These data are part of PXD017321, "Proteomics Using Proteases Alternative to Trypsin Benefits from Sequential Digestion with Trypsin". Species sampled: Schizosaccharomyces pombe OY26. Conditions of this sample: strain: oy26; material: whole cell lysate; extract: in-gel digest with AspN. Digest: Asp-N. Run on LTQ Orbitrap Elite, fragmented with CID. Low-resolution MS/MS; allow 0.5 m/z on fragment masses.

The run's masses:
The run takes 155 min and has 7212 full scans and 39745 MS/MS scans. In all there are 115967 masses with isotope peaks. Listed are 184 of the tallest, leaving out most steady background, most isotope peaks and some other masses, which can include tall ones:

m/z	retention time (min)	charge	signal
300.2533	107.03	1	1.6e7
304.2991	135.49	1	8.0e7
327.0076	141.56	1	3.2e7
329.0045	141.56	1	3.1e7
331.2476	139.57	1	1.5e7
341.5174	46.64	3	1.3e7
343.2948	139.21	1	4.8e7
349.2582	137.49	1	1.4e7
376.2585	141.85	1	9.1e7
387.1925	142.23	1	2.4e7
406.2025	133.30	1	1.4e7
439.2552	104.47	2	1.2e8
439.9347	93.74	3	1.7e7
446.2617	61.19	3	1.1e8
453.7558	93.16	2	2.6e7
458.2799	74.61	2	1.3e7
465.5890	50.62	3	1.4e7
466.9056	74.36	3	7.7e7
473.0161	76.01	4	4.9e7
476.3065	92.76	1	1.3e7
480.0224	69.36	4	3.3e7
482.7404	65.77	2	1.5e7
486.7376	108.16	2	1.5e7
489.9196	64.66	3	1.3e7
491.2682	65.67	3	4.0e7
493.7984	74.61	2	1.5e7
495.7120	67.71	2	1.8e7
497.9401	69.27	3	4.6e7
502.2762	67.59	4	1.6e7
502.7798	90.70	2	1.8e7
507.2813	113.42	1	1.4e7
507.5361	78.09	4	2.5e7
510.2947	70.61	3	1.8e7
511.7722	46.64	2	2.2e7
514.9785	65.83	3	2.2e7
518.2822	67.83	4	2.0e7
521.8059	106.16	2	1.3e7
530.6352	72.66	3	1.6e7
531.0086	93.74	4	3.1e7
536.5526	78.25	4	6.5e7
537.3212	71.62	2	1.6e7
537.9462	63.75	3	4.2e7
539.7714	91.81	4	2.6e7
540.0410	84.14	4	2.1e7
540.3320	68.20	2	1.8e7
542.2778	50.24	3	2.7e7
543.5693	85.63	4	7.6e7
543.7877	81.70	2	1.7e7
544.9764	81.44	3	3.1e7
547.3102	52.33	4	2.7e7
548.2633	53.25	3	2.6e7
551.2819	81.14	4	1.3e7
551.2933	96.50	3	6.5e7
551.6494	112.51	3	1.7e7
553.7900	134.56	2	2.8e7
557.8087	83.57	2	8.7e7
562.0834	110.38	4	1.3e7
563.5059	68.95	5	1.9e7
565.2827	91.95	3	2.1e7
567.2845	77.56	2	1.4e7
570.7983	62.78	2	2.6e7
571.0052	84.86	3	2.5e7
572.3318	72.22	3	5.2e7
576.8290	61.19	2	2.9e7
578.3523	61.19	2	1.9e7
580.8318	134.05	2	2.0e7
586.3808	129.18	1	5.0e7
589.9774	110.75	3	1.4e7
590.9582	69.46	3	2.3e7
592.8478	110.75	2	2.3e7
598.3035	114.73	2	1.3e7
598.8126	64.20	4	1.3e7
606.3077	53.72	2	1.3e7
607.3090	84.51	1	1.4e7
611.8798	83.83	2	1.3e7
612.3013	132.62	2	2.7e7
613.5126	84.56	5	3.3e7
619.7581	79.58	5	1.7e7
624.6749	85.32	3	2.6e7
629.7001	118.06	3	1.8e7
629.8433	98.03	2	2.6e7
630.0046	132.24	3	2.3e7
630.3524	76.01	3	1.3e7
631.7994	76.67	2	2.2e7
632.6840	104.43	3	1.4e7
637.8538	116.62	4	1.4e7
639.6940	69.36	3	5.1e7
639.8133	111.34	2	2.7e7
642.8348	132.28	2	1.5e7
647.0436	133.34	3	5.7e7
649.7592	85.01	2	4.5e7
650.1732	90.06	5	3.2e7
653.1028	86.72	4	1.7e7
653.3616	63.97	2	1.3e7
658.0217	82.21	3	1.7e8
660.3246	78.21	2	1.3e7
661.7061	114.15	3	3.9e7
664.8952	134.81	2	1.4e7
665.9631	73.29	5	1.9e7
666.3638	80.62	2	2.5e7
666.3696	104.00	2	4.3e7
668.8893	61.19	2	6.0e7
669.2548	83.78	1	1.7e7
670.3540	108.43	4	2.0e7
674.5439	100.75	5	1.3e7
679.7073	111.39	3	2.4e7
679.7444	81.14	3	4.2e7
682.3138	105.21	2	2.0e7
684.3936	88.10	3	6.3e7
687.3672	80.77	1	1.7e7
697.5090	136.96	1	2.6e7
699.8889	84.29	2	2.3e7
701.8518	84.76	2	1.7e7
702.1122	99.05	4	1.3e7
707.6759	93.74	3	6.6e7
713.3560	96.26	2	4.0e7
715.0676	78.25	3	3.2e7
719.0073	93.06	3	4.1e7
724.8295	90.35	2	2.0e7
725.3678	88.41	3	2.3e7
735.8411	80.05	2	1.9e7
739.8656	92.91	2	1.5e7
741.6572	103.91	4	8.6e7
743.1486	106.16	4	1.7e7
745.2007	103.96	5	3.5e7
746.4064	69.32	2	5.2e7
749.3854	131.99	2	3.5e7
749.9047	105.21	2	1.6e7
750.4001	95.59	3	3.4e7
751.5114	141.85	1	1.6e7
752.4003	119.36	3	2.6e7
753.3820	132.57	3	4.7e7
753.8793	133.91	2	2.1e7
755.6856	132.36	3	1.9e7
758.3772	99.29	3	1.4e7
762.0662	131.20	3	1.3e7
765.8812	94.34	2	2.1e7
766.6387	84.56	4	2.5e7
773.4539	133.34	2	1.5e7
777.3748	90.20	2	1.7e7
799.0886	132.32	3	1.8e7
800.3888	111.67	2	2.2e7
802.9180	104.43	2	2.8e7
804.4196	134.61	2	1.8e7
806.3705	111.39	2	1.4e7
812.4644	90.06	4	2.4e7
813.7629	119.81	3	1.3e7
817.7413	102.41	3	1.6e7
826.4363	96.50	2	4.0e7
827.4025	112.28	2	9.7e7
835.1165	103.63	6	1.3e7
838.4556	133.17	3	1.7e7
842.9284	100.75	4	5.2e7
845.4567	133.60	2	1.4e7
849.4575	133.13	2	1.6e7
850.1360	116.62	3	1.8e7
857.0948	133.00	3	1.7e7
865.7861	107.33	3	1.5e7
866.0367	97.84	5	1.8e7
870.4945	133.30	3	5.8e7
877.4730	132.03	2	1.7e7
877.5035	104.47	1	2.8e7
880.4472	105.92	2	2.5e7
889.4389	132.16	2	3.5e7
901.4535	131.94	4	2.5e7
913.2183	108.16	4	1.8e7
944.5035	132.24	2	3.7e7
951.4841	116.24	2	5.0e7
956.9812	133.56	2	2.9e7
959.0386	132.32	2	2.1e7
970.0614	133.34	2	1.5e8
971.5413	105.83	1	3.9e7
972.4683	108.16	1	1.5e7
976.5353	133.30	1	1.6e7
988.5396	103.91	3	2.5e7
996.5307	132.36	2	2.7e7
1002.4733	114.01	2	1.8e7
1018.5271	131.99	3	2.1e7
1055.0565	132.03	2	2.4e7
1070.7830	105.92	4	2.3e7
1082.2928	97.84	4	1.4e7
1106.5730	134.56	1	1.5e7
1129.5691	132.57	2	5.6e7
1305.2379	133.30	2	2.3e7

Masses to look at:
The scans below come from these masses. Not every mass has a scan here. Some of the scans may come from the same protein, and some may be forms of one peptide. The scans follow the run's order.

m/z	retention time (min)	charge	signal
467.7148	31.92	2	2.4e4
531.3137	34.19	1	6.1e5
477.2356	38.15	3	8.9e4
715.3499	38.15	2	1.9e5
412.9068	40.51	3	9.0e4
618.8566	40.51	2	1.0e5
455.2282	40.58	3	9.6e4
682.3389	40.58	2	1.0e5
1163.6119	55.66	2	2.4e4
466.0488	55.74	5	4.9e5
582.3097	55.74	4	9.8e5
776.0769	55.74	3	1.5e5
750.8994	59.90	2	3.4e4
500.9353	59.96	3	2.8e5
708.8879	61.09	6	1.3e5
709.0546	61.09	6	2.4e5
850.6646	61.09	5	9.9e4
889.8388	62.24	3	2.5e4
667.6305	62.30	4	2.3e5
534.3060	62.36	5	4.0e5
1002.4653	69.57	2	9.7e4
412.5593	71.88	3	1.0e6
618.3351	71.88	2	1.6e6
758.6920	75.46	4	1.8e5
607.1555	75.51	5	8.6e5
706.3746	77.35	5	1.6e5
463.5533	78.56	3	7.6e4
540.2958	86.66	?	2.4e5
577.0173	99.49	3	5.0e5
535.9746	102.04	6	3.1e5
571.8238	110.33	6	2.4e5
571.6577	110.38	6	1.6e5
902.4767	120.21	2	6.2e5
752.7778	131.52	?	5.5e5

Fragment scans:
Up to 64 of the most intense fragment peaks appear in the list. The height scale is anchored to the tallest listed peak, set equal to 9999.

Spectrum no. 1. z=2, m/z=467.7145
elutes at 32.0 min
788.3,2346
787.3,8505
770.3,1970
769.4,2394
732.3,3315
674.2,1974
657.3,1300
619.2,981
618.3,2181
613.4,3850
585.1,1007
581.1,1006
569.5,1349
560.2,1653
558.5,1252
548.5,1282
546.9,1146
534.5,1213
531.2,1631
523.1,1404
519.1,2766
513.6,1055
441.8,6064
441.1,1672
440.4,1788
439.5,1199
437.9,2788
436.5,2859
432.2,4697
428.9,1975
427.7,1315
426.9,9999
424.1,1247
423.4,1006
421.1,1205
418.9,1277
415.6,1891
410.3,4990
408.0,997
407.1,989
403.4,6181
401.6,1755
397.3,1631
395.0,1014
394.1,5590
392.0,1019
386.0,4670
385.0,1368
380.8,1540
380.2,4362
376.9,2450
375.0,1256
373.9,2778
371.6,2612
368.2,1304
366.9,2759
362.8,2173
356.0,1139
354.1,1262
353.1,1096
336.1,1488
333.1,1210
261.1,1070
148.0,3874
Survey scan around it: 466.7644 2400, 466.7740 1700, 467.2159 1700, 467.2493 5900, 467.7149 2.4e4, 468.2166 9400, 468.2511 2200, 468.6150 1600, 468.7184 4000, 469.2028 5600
Interpreted peaks:
787.3  b7
394.1  b7++
410.3  y7++
148.0  y1
732.3  y6
366.9  y6++
788.3  b7 isotope
618.3  y5
674.2  b6
560.2  b5
531.2  y4
261.1  y2
619.2  y5 isotope
Call: DSNSRNLE (prob. 99%)
Source protein: Methylthioribose-1-phosphate isomerase (mri1, O60185)

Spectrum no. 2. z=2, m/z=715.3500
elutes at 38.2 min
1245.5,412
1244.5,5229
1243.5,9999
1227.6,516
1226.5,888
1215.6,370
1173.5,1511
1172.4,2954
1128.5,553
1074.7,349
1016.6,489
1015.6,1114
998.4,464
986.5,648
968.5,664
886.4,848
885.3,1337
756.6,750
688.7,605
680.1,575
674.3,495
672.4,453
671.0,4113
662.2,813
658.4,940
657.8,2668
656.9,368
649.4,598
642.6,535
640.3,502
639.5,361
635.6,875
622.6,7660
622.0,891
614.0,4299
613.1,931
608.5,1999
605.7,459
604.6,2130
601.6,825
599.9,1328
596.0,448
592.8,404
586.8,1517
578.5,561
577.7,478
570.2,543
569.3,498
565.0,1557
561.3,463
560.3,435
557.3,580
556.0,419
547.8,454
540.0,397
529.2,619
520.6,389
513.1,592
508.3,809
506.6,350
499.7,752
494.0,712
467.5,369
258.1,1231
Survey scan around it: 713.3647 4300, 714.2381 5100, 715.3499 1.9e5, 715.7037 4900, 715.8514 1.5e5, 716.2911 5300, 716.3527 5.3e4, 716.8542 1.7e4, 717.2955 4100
Interpreted peaks:
1243.5  b11
622.6  b11++
1244.5  b11 isotope
671.0  b12++
1172.4  b10
657.8  y12++
586.8  b10++
1173.5  b10 isotope
885.3  b7
258.1  y3
1226.5  b11-NH3
886.4  b7 isotope
601.6  y11++
968.5  b8-H2O
986.5  b8
513.1  b4
1227.6  b11-NH3 isotope
674.3  y7
1215.6  a11
Call: DIKRENETGEAPA (prob. 99%)
Source protein: Cell division cycle protein 48 (cdc48, Q9P3A7)

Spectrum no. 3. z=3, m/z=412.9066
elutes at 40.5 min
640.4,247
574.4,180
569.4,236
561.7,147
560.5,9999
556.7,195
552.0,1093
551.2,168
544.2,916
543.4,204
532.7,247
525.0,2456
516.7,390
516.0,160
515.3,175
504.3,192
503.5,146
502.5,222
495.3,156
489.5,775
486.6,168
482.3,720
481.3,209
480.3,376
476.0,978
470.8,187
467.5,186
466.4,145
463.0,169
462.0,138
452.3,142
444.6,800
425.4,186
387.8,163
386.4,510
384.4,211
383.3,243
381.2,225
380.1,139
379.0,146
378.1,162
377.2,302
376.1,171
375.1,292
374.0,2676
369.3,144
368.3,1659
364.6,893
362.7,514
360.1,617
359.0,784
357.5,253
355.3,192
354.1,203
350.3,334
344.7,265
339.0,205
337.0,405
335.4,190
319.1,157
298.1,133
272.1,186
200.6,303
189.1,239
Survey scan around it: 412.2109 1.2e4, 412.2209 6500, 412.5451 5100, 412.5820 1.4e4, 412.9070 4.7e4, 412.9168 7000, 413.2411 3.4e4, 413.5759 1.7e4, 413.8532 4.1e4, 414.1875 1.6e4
Interpreted peaks:
560.5  b10++
374.0  b10+++
525.0  b9++
189.1  y2
381.2  b3
Call: DKHVKQLQAAV (prob. 99%)
Source protein: Uncharacterized protein C458.02c (SPAC458.02c, Q9P3W6)

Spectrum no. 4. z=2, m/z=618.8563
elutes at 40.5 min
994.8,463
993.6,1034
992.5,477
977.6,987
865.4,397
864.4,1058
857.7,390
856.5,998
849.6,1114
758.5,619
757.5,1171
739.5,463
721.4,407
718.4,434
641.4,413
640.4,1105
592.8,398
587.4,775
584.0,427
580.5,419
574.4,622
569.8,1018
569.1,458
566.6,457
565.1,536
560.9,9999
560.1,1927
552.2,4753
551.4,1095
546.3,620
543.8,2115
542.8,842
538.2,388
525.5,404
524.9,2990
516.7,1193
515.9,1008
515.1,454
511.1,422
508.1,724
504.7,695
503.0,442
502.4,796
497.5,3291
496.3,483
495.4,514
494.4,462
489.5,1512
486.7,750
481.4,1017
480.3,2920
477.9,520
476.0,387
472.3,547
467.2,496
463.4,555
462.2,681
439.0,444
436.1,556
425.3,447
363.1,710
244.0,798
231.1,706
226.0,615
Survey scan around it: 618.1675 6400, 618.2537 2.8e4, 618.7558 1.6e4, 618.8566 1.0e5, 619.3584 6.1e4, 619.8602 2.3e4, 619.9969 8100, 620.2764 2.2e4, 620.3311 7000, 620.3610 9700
Interpreted peaks:
497.5  y9++
524.9  b9++
480.3  b4
489.5  b8++
757.5  y7
849.6  b7
993.6  y9
481.4  b4 isotope
856.5  y8
977.6  b8
244.0  b2
363.1  b3-H2O
462.2  b4-H2O
758.5  y7 isotope
226.0  b2-H2O
994.8  y9 isotope
739.5  y7-H2O
718.4  b6-H2O
857.7  y8 isotope
Call: DKHVKQLQAAV (prob. 99%)
Source protein: Uncharacterized protein C458.02c (SPAC458.02c, Q9P3W6)

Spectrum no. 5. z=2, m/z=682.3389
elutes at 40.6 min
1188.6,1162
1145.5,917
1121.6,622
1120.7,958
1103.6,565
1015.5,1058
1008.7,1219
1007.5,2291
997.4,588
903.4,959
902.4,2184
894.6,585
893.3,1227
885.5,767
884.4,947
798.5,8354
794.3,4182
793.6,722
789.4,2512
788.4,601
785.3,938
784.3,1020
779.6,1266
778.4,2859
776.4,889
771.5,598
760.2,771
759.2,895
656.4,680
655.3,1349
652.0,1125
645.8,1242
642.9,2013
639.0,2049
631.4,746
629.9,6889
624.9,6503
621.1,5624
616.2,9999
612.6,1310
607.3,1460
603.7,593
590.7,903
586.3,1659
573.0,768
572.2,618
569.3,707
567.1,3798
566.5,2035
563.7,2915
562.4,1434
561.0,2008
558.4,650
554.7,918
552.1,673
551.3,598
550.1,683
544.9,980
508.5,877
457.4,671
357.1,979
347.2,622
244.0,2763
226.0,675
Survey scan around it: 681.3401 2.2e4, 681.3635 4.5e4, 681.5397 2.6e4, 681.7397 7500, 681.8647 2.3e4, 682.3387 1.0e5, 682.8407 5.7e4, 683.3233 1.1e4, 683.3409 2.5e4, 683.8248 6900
Interpreted peaks:
629.9  b11++
624.9  y11++
778.4  y7
244.0  b2
1007.5  y9
561.0  y10++
586.3  b5
562.4  y5
655.3  b6-H2O
893.3  y8
784.3  b7-H2O
357.1  b3
1120.7  y10
1145.5  b10
569.3  b5-NH3
226.0  b2-H2O
457.4  y4-H2O
558.4  a5
1121.6  y10 isotope
347.2  y3
1103.6  y10-NH3
Call: DQLNDSESKKLS (prob. 99%)
Source protein: Uncharacterized protein C458.02c (SPAC458.02c, Q9P3W6)

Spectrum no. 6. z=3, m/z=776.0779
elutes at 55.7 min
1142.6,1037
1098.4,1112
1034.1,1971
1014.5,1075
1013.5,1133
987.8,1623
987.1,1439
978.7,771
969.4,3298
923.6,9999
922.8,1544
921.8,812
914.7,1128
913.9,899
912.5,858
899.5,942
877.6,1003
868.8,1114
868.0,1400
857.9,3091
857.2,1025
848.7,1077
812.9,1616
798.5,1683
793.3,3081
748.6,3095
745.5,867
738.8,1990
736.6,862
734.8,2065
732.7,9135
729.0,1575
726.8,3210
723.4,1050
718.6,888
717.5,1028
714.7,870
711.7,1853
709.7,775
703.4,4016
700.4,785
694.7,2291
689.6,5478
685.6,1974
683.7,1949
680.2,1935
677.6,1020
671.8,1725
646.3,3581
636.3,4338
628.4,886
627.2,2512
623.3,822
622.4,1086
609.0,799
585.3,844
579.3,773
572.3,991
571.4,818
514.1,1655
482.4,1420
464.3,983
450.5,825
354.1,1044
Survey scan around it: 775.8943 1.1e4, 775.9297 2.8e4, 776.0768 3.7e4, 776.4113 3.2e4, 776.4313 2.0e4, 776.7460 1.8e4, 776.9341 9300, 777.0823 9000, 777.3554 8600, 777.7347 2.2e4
Interpreted peaks:
732.7  b19+++
689.6  b18+++ or y12-H2O++
703.4  y6
646.3  b17+++
969.4  b17++
748.6  b13++
680.2  b12++
987.1  y17++
482.4  b4
354.1  b3
464.3  b4-H2O
912.5  b16++
609.0  b16+++
579.3  b5
Call: [Acetyl]-SSHKPVRPNEALHKEALEEL (prob. 99%)
Source protein: Uncharacterized protein C458.02c (SPAC458.02c, Q9P3W6)

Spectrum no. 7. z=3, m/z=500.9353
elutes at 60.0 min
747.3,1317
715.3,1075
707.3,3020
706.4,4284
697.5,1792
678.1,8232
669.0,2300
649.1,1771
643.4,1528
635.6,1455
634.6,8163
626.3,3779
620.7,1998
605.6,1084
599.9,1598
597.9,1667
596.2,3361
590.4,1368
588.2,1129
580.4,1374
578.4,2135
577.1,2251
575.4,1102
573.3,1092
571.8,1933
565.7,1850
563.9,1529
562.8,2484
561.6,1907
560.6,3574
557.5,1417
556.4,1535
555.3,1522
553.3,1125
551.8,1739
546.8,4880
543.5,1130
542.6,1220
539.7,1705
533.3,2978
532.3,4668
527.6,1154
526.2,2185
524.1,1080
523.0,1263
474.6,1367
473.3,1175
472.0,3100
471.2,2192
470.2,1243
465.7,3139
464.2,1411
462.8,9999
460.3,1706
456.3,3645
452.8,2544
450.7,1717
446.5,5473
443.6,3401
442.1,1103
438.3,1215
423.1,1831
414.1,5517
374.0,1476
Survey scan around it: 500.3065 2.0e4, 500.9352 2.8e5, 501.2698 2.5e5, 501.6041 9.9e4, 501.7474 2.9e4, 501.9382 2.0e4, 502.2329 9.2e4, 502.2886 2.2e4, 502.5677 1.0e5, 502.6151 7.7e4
Interpreted peaks:
462.8  y14+++
678.1  b13++
634.6  b12++
532.3  b10++
706.4  b14++
626.3  b6
456.3  b4
555.3  b5
747.3  y8
575.4  y6
Call: DLRAVAKATHGFSGA (prob. 99%)
Source protein: Cell division cycle protein 48 (cdc48, Q9P3A7)

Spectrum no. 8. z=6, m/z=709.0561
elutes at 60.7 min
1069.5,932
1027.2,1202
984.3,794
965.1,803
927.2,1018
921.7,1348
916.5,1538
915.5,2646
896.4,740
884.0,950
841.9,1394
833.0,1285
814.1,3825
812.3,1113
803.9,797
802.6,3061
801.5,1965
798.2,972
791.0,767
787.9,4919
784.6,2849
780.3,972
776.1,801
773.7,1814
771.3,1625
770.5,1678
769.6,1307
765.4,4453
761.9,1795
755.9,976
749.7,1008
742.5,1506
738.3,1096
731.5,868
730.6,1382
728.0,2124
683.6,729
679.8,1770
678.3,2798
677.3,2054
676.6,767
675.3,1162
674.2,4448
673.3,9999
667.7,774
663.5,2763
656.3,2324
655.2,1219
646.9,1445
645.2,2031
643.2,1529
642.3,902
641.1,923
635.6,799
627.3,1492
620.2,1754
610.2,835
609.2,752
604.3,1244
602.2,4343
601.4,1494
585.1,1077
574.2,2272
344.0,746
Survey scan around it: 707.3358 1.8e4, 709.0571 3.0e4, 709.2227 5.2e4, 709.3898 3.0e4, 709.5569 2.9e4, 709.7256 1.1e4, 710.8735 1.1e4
Interpreted peaks:
814.1  y23+++
915.5  y8
801.5  y7
916.5  y8 isotope
742.5  b7
601.4  y5
730.6  y6
Call: DAKINEAKKRFNEHKEKLGAIRGGGSLQEKNAELRAEL as its M+1 isotope (prob. 85%)
Source protein: Uncharacterized protein C458.02c (SPAC458.02c, Q9P3W6)

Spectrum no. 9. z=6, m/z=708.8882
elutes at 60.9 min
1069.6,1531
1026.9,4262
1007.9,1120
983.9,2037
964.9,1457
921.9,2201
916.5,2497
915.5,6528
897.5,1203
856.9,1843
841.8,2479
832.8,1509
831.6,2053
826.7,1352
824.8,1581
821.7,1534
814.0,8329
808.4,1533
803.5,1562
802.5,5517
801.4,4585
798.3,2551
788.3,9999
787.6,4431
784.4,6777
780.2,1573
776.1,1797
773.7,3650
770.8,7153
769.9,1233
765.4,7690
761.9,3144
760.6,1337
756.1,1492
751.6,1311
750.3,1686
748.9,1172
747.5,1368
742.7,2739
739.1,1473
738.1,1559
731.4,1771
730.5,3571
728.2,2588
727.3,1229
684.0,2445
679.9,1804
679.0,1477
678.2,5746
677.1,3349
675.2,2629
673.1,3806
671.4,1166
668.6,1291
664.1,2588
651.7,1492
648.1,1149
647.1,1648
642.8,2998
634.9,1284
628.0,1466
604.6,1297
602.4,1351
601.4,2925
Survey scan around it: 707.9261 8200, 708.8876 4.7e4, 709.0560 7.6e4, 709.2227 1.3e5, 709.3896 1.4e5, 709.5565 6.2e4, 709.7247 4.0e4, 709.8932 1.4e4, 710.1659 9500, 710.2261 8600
Interpreted peaks:
814.0  y23+++
915.5  y8
801.4  y7
730.5  y6
601.4  y5
916.5  y8 isotope
731.4  y6 isotope
602.4  y5 isotope
671.4  b6
Call: DAKINEAKKRFNEHKEKLGAIRGGGSLQEKNAELRAEL (prob. 90%)
Source protein: Uncharacterized protein C458.02c (SPAC458.02c, Q9P3W6)

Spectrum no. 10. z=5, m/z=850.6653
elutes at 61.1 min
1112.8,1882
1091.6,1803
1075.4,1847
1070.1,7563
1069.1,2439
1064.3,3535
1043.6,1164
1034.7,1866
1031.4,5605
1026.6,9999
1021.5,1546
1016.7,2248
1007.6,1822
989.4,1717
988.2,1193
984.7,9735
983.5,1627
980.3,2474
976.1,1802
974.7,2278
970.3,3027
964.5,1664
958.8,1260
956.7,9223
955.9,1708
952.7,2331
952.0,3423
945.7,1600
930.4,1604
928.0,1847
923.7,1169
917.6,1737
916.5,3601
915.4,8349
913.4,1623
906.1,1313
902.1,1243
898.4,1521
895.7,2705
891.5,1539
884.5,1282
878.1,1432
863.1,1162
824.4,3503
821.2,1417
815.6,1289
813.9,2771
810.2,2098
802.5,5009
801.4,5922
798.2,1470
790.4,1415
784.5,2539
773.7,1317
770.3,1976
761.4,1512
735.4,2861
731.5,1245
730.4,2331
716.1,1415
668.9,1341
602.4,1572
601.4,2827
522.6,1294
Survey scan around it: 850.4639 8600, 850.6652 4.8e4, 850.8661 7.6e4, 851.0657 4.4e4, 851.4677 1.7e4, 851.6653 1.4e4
Interpreted peaks:
915.4  y8
801.4  y7
916.5  y8 isotope
970.3  b16++
601.4  y5
730.4  y6
1091.6  y21++
731.5  y6 isotope
1043.6  y9
Call: DAKINEAKKRFNEHKEKLGAIRGGGSLQEKNAELRAEL as its M+1 isotope (prob. 85%)
Source protein: Uncharacterized protein C458.02c (SPAC458.02c, Q9P3W6)

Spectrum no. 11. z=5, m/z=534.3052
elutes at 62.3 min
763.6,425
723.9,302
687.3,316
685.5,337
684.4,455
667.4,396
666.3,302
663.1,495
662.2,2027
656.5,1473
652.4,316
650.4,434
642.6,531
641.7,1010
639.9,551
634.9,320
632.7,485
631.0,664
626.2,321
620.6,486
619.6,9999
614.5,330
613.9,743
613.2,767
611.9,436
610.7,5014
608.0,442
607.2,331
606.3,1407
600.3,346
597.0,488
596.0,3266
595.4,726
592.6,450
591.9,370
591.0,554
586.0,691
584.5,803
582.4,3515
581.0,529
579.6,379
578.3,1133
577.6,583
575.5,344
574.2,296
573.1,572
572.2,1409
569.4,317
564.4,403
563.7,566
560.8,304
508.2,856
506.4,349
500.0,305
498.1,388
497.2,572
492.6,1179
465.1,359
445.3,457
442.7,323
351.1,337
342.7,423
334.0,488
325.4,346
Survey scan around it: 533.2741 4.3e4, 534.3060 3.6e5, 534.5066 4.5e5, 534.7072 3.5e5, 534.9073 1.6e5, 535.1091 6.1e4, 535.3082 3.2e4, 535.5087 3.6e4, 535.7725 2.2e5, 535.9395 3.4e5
Interpreted peaks:
619.6  y17+++
596.0  y16+++
662.2  y18+++
572.2  y15+++ or y10++
508.2  y9++
445.3  y4
684.4  b6
Call: DNIRNAQAAIRSSKQTLINKVKAQ (prob. 99%)
Source protein: Uncharacterized protein C458.02c (SPAC458.02c, Q9P3W6)

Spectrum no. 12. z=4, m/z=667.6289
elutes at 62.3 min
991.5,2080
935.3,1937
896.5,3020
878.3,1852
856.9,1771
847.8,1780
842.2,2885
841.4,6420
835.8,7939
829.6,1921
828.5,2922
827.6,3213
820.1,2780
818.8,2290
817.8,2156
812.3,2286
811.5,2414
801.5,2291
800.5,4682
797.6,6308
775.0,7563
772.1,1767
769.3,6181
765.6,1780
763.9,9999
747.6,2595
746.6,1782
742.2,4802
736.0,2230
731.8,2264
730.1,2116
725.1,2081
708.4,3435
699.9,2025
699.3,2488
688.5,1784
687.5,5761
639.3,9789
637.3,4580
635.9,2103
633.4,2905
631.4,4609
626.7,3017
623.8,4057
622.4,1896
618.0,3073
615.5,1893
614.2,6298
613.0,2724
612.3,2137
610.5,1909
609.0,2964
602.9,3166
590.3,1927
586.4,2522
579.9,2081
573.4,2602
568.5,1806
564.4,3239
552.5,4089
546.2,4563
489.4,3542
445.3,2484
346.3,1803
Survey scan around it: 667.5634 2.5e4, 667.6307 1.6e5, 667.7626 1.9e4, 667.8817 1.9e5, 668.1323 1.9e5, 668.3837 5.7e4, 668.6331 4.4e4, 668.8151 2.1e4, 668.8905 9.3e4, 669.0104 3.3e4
Interpreted peaks:
763.9  b14++
775.0  b21+++
841.4  b23+++
687.5  y6
800.5  y7
827.6  b15++
573.4  y5
699.3  b13++ or b19+++
445.3  y4
801.5  y7 isotope
612.3  b11++
878.3  b16++
346.3  y3
688.5  y6 isotope
Call: DNIRNAQAAIRSSKQTLINKVKAQ (prob. 99%)
Source protein: Uncharacterized protein C458.02c (SPAC458.02c, Q9P3W6)

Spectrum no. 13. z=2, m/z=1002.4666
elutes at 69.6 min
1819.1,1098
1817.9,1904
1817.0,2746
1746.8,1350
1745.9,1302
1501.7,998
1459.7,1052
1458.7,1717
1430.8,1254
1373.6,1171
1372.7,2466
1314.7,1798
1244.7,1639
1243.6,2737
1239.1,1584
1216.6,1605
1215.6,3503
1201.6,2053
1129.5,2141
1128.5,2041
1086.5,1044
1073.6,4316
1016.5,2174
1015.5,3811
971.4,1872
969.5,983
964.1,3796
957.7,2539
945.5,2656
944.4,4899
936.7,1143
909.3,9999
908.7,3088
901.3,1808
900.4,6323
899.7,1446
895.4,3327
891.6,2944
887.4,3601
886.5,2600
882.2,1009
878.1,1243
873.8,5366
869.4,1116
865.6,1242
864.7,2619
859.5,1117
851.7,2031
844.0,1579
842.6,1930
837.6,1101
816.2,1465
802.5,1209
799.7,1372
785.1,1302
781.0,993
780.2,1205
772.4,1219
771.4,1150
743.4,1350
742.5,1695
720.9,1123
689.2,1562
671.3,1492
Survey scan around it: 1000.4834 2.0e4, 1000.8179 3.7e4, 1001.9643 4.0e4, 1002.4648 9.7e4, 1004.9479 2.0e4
Interpreted peaks:
909.3  b16++
873.8  b15++
944.4  y17++
1073.6  y10
1215.6  b10
1817.0  b16
957.7  b17++
1201.6  y11
1817.9  b16 isotope
1314.7  y12
1458.7  b12
1216.6  b10 isotope
689.2  b6
671.3  b6-H2O
1746.8  b15 isotope
1745.9  b15
802.5  b7
1459.7  b12 isotope
1086.5  b9
Call: DSIEEDIKRENETGEAPA as its M+1 isotope (prob. 99%)
Source protein: Cell division cycle protein 48 (cdc48, Q9P3A7)

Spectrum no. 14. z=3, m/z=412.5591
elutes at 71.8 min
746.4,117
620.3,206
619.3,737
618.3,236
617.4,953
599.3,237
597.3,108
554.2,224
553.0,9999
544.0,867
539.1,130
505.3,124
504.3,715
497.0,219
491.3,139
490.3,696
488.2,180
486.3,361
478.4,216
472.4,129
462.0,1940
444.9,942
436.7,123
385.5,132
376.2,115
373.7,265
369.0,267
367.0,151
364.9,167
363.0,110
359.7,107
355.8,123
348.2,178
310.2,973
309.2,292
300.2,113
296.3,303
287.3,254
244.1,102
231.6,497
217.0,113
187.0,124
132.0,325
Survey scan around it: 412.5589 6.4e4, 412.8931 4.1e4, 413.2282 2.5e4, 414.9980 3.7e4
Interpreted peaks:
553.0  b9++
310.2  b5++
617.4  y5
444.9  b7++
544.0  b9-H2O++
619.3  b5
504.3  y4
490.3  b4
486.3  y4-H2O
132.0  y1
309.2  y5++
373.7  y6++
599.3  y5-H2O
618.3  y5 isotope
497.0  y8++
620.3  b5 isotope
491.3  b4 isotope
505.3  y4 isotope
746.4  y6
Call: DKFVEIRSEL (prob. 99%)
Source protein: Uncharacterized protein C458.02c (SPAC458.02c, Q9P3W6)

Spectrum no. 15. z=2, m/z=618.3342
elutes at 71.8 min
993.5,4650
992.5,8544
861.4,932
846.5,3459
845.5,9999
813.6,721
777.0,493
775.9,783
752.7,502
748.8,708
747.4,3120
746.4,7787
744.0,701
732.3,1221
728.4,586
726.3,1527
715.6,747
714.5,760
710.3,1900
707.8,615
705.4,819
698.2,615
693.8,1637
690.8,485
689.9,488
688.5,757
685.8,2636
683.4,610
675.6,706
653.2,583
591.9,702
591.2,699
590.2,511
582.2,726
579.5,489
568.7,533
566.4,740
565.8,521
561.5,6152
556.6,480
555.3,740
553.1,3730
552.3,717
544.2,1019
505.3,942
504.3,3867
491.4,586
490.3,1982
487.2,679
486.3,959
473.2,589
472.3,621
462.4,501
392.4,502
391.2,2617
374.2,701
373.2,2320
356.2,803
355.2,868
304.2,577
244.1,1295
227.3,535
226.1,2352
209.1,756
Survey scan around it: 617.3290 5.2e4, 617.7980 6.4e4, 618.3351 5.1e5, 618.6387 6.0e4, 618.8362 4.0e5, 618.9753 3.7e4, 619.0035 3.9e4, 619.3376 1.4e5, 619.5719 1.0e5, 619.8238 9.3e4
Same neutral mass as scan 14, at another charge and at about the same time. Shared peaks include that scan's b4, b9++, y4 and y6.
Interpreted peaks:
845.5  y7
992.5  y8
746.4  y6
993.5  y8 isotope
504.3  y4
553.1  b9++
846.5  y7 isotope
747.4  y6 isotope
391.2  b3
226.1  b2-H2O
373.2  b3-H2O
490.3  b4
244.1  b2
732.3  b6
486.3  y4-H2O
505.3  y4 isotope
472.3  b4-H2O
728.4  y6-H2O
491.4  b4 isotope
392.4  b3 isotope
Call: DKFVEIRSEL (prob. 99%)
Source protein: Uncharacterized protein C458.02c (SPAC458.02c, Q9P3W6)

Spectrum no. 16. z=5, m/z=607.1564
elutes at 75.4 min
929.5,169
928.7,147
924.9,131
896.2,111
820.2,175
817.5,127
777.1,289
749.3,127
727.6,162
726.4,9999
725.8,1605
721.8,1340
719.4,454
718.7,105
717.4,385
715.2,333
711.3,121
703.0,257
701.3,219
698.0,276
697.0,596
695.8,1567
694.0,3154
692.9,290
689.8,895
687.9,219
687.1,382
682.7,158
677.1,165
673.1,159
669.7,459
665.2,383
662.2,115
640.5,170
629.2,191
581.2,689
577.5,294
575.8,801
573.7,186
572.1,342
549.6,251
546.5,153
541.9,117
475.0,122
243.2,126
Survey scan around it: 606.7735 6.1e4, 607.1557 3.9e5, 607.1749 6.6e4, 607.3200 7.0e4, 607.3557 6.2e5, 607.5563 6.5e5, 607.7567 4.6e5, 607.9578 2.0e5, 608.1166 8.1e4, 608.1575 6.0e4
Interpreted peaks:
726.4  y19+++
695.8  b18+++
721.8  b19-H2O+++
689.8  b18-H2O+++ or b18-NH3+++
581.2  b5-H2O
703.0  y12++
Call: DELLKKKVKELTAMKKTVPFKSEVEL (prob. 90%)
Source protein: Uncharacterized protein C458.02c (SPAC458.02c, Q9P3W6)

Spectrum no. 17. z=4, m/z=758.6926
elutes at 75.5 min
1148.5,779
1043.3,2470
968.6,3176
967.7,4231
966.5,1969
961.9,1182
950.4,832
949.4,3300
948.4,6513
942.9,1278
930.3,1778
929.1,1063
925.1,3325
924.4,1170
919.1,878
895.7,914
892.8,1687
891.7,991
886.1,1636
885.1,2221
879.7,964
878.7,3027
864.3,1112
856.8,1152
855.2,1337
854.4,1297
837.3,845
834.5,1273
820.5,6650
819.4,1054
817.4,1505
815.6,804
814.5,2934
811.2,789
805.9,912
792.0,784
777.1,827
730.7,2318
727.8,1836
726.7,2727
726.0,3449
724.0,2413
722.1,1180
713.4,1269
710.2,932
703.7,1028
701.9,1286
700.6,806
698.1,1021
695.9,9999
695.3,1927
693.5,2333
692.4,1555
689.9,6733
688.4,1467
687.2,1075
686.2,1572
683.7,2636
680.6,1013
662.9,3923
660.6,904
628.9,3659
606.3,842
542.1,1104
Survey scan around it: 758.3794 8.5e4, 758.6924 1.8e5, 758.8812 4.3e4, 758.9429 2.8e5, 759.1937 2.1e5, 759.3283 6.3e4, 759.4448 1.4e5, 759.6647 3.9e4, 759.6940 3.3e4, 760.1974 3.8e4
Interpreted peaks:
948.4  y8
967.7  b25+++
662.9  b11++ or b17+++
628.9  b16+++
949.4  y8 isotope
878.7  b15++
814.5  b14++
854.4  y15++
942.9  b16++
542.1  b9++
1148.5  y10
Call: DELLKKKVKELTAMKKTVPFKSEVEL (prob. 99%)
Source protein: Uncharacterized protein C458.02c (SPAC458.02c, Q9P3W6)

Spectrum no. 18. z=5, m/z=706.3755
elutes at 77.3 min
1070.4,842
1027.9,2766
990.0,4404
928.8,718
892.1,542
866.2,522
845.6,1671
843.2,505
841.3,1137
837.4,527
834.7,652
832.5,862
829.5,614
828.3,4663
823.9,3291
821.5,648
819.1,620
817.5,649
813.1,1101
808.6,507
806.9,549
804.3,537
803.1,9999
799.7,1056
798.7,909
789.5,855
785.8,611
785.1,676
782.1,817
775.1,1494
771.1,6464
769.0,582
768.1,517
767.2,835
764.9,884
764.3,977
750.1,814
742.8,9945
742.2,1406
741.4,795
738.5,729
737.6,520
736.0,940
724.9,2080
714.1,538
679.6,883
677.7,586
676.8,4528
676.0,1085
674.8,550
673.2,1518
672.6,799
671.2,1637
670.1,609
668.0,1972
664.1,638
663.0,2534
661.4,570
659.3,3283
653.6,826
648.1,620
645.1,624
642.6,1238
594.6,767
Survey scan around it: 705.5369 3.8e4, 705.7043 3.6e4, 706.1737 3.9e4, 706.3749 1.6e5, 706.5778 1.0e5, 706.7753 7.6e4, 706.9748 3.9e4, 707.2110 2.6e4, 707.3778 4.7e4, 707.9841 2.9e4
Interpreted peaks: nothing assigned
Call: DEKKYLREISQC[Carbamidomethyl]NRTRKSFVELNALQTSI as its M+1 isotope (prob. 70%)
Source protein: Uncharacterized protein C458.02c (SPAC458.02c, Q9P3W6), if the peptide is right

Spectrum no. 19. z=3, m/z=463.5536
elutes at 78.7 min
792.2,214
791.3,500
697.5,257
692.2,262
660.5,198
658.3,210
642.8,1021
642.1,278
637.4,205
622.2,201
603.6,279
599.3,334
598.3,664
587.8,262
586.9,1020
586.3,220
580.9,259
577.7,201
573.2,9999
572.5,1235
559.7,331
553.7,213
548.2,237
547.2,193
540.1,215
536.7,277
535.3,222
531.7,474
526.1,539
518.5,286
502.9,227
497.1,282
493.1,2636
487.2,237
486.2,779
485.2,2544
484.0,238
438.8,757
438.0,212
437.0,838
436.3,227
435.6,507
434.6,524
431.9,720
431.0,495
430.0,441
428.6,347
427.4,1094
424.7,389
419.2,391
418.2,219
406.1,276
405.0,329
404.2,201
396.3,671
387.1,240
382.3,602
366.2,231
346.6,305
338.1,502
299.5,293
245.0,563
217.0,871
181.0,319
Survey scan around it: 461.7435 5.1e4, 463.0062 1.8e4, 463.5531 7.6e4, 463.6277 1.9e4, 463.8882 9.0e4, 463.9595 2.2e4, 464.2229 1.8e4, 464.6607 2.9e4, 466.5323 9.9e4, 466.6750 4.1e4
Interpreted peaks:
573.2  y8++
493.1  y7++
485.2  y3
427.4  y6++
217.0  a2
486.2  y3 isotope
598.3  y4
245.0  b2
338.1  y2
791.3  b6
599.3  y4 isotope
405.0  b3
346.6  b5++
692.2  b5
792.2  b6 isotope
Call: DEC[Carbamidomethyl]MRVLFYR (prob. 99%)
Source protein: Probable proteasome subunit beta type-7 (SPBC577.10, Q9USQ9)

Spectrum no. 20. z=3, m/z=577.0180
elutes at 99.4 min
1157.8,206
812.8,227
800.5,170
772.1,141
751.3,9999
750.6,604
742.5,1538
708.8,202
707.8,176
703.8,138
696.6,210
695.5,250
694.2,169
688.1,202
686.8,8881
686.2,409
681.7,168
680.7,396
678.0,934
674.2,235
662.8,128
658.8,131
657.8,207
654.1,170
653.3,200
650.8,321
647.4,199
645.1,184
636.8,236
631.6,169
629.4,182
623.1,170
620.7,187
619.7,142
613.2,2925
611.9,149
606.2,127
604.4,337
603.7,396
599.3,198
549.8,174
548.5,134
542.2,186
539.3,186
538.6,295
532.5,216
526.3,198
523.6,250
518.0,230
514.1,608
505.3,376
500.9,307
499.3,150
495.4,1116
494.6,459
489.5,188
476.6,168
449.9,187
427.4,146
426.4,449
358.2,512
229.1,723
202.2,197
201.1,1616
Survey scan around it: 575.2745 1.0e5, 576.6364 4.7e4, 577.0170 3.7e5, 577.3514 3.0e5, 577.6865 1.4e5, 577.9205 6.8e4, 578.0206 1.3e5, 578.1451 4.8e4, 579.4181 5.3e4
Interpreted peaks:
751.3  y13++
686.8  y12++
613.2  y11++
201.1  a2
742.5  y7
495.4  y13-H2O+++ or y13-NH3+++
229.1  b2
514.1  y9++
358.2  b3
426.4  y4-H2O
505.3  b4
604.4  b5
1157.8  b10
427.4  y4-H2O isotope
Call: DLEFVVQRAVKLAIK (prob. 99%)
Source protein: Cell division cycle protein 48 (cdc48, Q9P3A7)

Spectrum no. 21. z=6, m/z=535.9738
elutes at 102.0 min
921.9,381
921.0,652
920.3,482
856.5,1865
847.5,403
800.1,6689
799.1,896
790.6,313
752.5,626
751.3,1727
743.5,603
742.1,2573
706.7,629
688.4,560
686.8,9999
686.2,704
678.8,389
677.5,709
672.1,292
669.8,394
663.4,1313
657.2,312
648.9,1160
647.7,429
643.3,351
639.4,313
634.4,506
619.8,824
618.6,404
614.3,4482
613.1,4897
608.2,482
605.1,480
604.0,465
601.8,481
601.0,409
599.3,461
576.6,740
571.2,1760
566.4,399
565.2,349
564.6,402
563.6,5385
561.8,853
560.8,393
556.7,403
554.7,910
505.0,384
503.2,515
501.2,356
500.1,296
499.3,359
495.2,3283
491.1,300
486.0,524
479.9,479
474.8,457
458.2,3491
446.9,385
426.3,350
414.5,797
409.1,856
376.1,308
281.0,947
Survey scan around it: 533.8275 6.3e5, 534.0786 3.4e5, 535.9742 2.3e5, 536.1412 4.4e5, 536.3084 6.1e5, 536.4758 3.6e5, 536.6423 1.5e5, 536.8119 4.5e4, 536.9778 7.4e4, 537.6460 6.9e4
Against scan 20, this peptide measures about 1481.77 Da heavier. Shared peaks include scan 20's y11++, y12++ and y13++.
Interpreted peaks:
686.8  y12++
563.6  y10++
613.1  y11++
495.2  b15+++
742.1  b15++
571.2  b17+++ or y15-H2O+++
751.3  y13++
663.4  b19+++
648.9  y18+++
619.8  y17+++
Call: DLRAVAKATHGFSGADLEFVVQRAVKLAIK (prob. 90%)
Source protein: Cell division cycle protein 48 (cdc48, Q9P3A7)

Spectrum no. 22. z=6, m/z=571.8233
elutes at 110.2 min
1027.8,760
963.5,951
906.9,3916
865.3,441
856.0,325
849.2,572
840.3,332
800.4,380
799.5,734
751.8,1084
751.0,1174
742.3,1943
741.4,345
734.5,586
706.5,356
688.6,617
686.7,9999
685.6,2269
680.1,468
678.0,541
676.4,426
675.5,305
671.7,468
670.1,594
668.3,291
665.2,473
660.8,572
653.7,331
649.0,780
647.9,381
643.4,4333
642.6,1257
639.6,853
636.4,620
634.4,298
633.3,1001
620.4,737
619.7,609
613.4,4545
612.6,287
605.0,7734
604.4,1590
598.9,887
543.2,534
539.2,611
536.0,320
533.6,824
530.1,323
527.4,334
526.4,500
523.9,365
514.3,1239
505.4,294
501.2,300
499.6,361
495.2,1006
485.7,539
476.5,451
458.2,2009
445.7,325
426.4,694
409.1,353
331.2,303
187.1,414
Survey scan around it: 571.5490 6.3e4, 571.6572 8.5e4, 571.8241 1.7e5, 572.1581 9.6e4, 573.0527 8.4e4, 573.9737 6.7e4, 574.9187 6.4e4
Interpreted peaks:
686.7  y12++
605.0  b18+++
906.9  b18++
685.6  b20+++
742.3  y7
642.6  b19+++
514.3  y9++
751.0  y13++
639.6  b12++
187.1  a2
331.2  y3
Call: DVDLRAVAKATHGFSGADLEFVVQRAVKLAIK as its M+1 isotope (prob. 75%)
Source protein: Cell division cycle protein 48 (cdc48, Q9P3A7), if the peptide is right

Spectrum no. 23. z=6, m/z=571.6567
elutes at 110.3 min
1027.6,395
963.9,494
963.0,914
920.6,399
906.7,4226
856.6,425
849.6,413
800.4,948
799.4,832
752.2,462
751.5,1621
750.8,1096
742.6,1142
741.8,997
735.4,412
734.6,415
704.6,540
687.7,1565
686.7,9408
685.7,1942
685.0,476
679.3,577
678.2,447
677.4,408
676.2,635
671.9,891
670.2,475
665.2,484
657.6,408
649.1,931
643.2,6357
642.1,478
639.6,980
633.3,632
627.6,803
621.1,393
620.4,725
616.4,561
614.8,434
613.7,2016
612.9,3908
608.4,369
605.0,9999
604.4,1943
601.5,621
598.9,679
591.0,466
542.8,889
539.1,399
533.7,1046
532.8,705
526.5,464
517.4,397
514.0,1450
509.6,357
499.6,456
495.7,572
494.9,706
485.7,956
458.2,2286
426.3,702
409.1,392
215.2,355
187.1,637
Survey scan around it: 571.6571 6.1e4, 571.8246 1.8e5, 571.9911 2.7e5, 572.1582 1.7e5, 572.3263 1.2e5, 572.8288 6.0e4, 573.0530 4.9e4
Against scan 21, the neutral mass is about 214.10 Da heavier. The peaks in common include that scan's y11++, y12++, y13++ and y18+++.
Interpreted peaks:
605.0  b18+++
686.7  y12++
906.7  b18++
612.9  y11++
685.7  b20+++
514.0  y9++
742.6  y7
750.8  y13++
639.6  b12++
800.4  b23+++
649.1  y18+++
963.0  b19++
542.8  b16+++
187.1  a2
670.2  b6
1027.6  b20++
215.2  b2
Call: DVDLRAVAKATHGFSGADLEFVVQRAVKLAIK (prob. 90%)
Source protein: Cell division cycle protein 48 (cdc48, Q9P3A7)

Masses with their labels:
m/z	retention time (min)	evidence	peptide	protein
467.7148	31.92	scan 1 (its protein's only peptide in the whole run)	DSNSRNLE	mri1 (rests on one peptide)
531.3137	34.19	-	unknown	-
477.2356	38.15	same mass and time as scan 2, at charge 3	DIKRENETGEAPA	cdc48
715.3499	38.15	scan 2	DIKRENETGEAPA	cdc48
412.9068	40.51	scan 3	DKHVKQLQAAV	SPAC458.02c
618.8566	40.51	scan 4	DKHVKQLQAAV	SPAC458.02c
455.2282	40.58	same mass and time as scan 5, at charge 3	DQLNDSESKKLS	SPAC458.02c
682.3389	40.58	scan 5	DQLNDSESKKLS	SPAC458.02c
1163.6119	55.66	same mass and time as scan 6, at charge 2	[Acetyl]-SSHKPVRPNEALHKEALEEL	SPAC458.02c
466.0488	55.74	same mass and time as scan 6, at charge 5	[Acetyl]-SSHKPVRPNEALHKEALEEL	SPAC458.02c
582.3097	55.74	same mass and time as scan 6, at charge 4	[Acetyl]-SSHKPVRPNEALHKEALEEL	SPAC458.02c
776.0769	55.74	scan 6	[Acetyl]-SSHKPVRPNEALHKEALEEL	SPAC458.02c
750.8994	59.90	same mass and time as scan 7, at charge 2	DLRAVAKATHGFSGA	cdc48
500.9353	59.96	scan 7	DLRAVAKATHGFSGA	cdc48
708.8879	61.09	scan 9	DAKINEAKKRFNEHKEKLGAIRGGGSLQEKNAELRAEL	SPAC458.02c
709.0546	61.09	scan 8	DAKINEAKKRFNEHKEKLGAIRGGGSLQEKNAELRAEL as its M+1 isotope	SPAC458.02c
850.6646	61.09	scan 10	DAKINEAKKRFNEHKEKLGAIRGGGSLQEKNAELRAEL as its M+1 isotope	SPAC458.02c
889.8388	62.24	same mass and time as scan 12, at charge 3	DNIRNAQAAIRSSKQTLINKVKAQ	SPAC458.02c
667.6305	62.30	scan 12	DNIRNAQAAIRSSKQTLINKVKAQ	SPAC458.02c
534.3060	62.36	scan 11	DNIRNAQAAIRSSKQTLINKVKAQ	SPAC458.02c
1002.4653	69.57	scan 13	DSIEEDIKRENETGEAPA as its M+1 isotope	cdc48
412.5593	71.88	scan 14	DKFVEIRSEL	SPAC458.02c
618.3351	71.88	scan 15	DKFVEIRSEL	SPAC458.02c
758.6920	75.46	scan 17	DELLKKKVKELTAMKKTVPFKSEVEL	SPAC458.02c
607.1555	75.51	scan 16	DELLKKKVKELTAMKKTVPFKSEVEL	SPAC458.02c
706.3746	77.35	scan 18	DEKKYLREISQC[Carbamidomethyl]NRTRKSFVELNALQTSI as its M+1 isotope (uncertain)	SPAC458.02c, if the peptide is right
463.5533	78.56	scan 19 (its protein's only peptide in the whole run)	DEC[Carbamidomethyl]MRVLFYR	SPBC577.10 (rests on one peptide)
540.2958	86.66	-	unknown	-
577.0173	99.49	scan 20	DLEFVVQRAVKLAIK	cdc48
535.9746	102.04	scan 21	DLRAVAKATHGFSGADLEFVVQRAVKLAIK	cdc48
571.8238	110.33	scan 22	DVDLRAVAKATHGFSGADLEFVVQRAVKLAIK as its M+1 isotope (uncertain)	cdc48, if the peptide is right
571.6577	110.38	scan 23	DVDLRAVAKATHGFSGADLEFVVQRAVKLAIK	cdc48
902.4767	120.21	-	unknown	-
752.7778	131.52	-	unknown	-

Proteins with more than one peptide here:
- Scans 2, 7, 13, 20, 21 and 23: 6 peptides of Cell division cycle protein 48 (cdc48, Q9P3A7). These scans cover residues 688-737 of its 815 residues. Scan 22 may belong here too.
- Scans 3, 4, 5, 6, 8, 9, 10, 11, 12, 14, 15, 16 and 17: 7 peptides of Uncharacterized protein C458.02c (SPAC458.02c, Q9P3W6). These scans cover residues 2-120 and 169-190 of its 468 residues. Scan 18 may belong here too.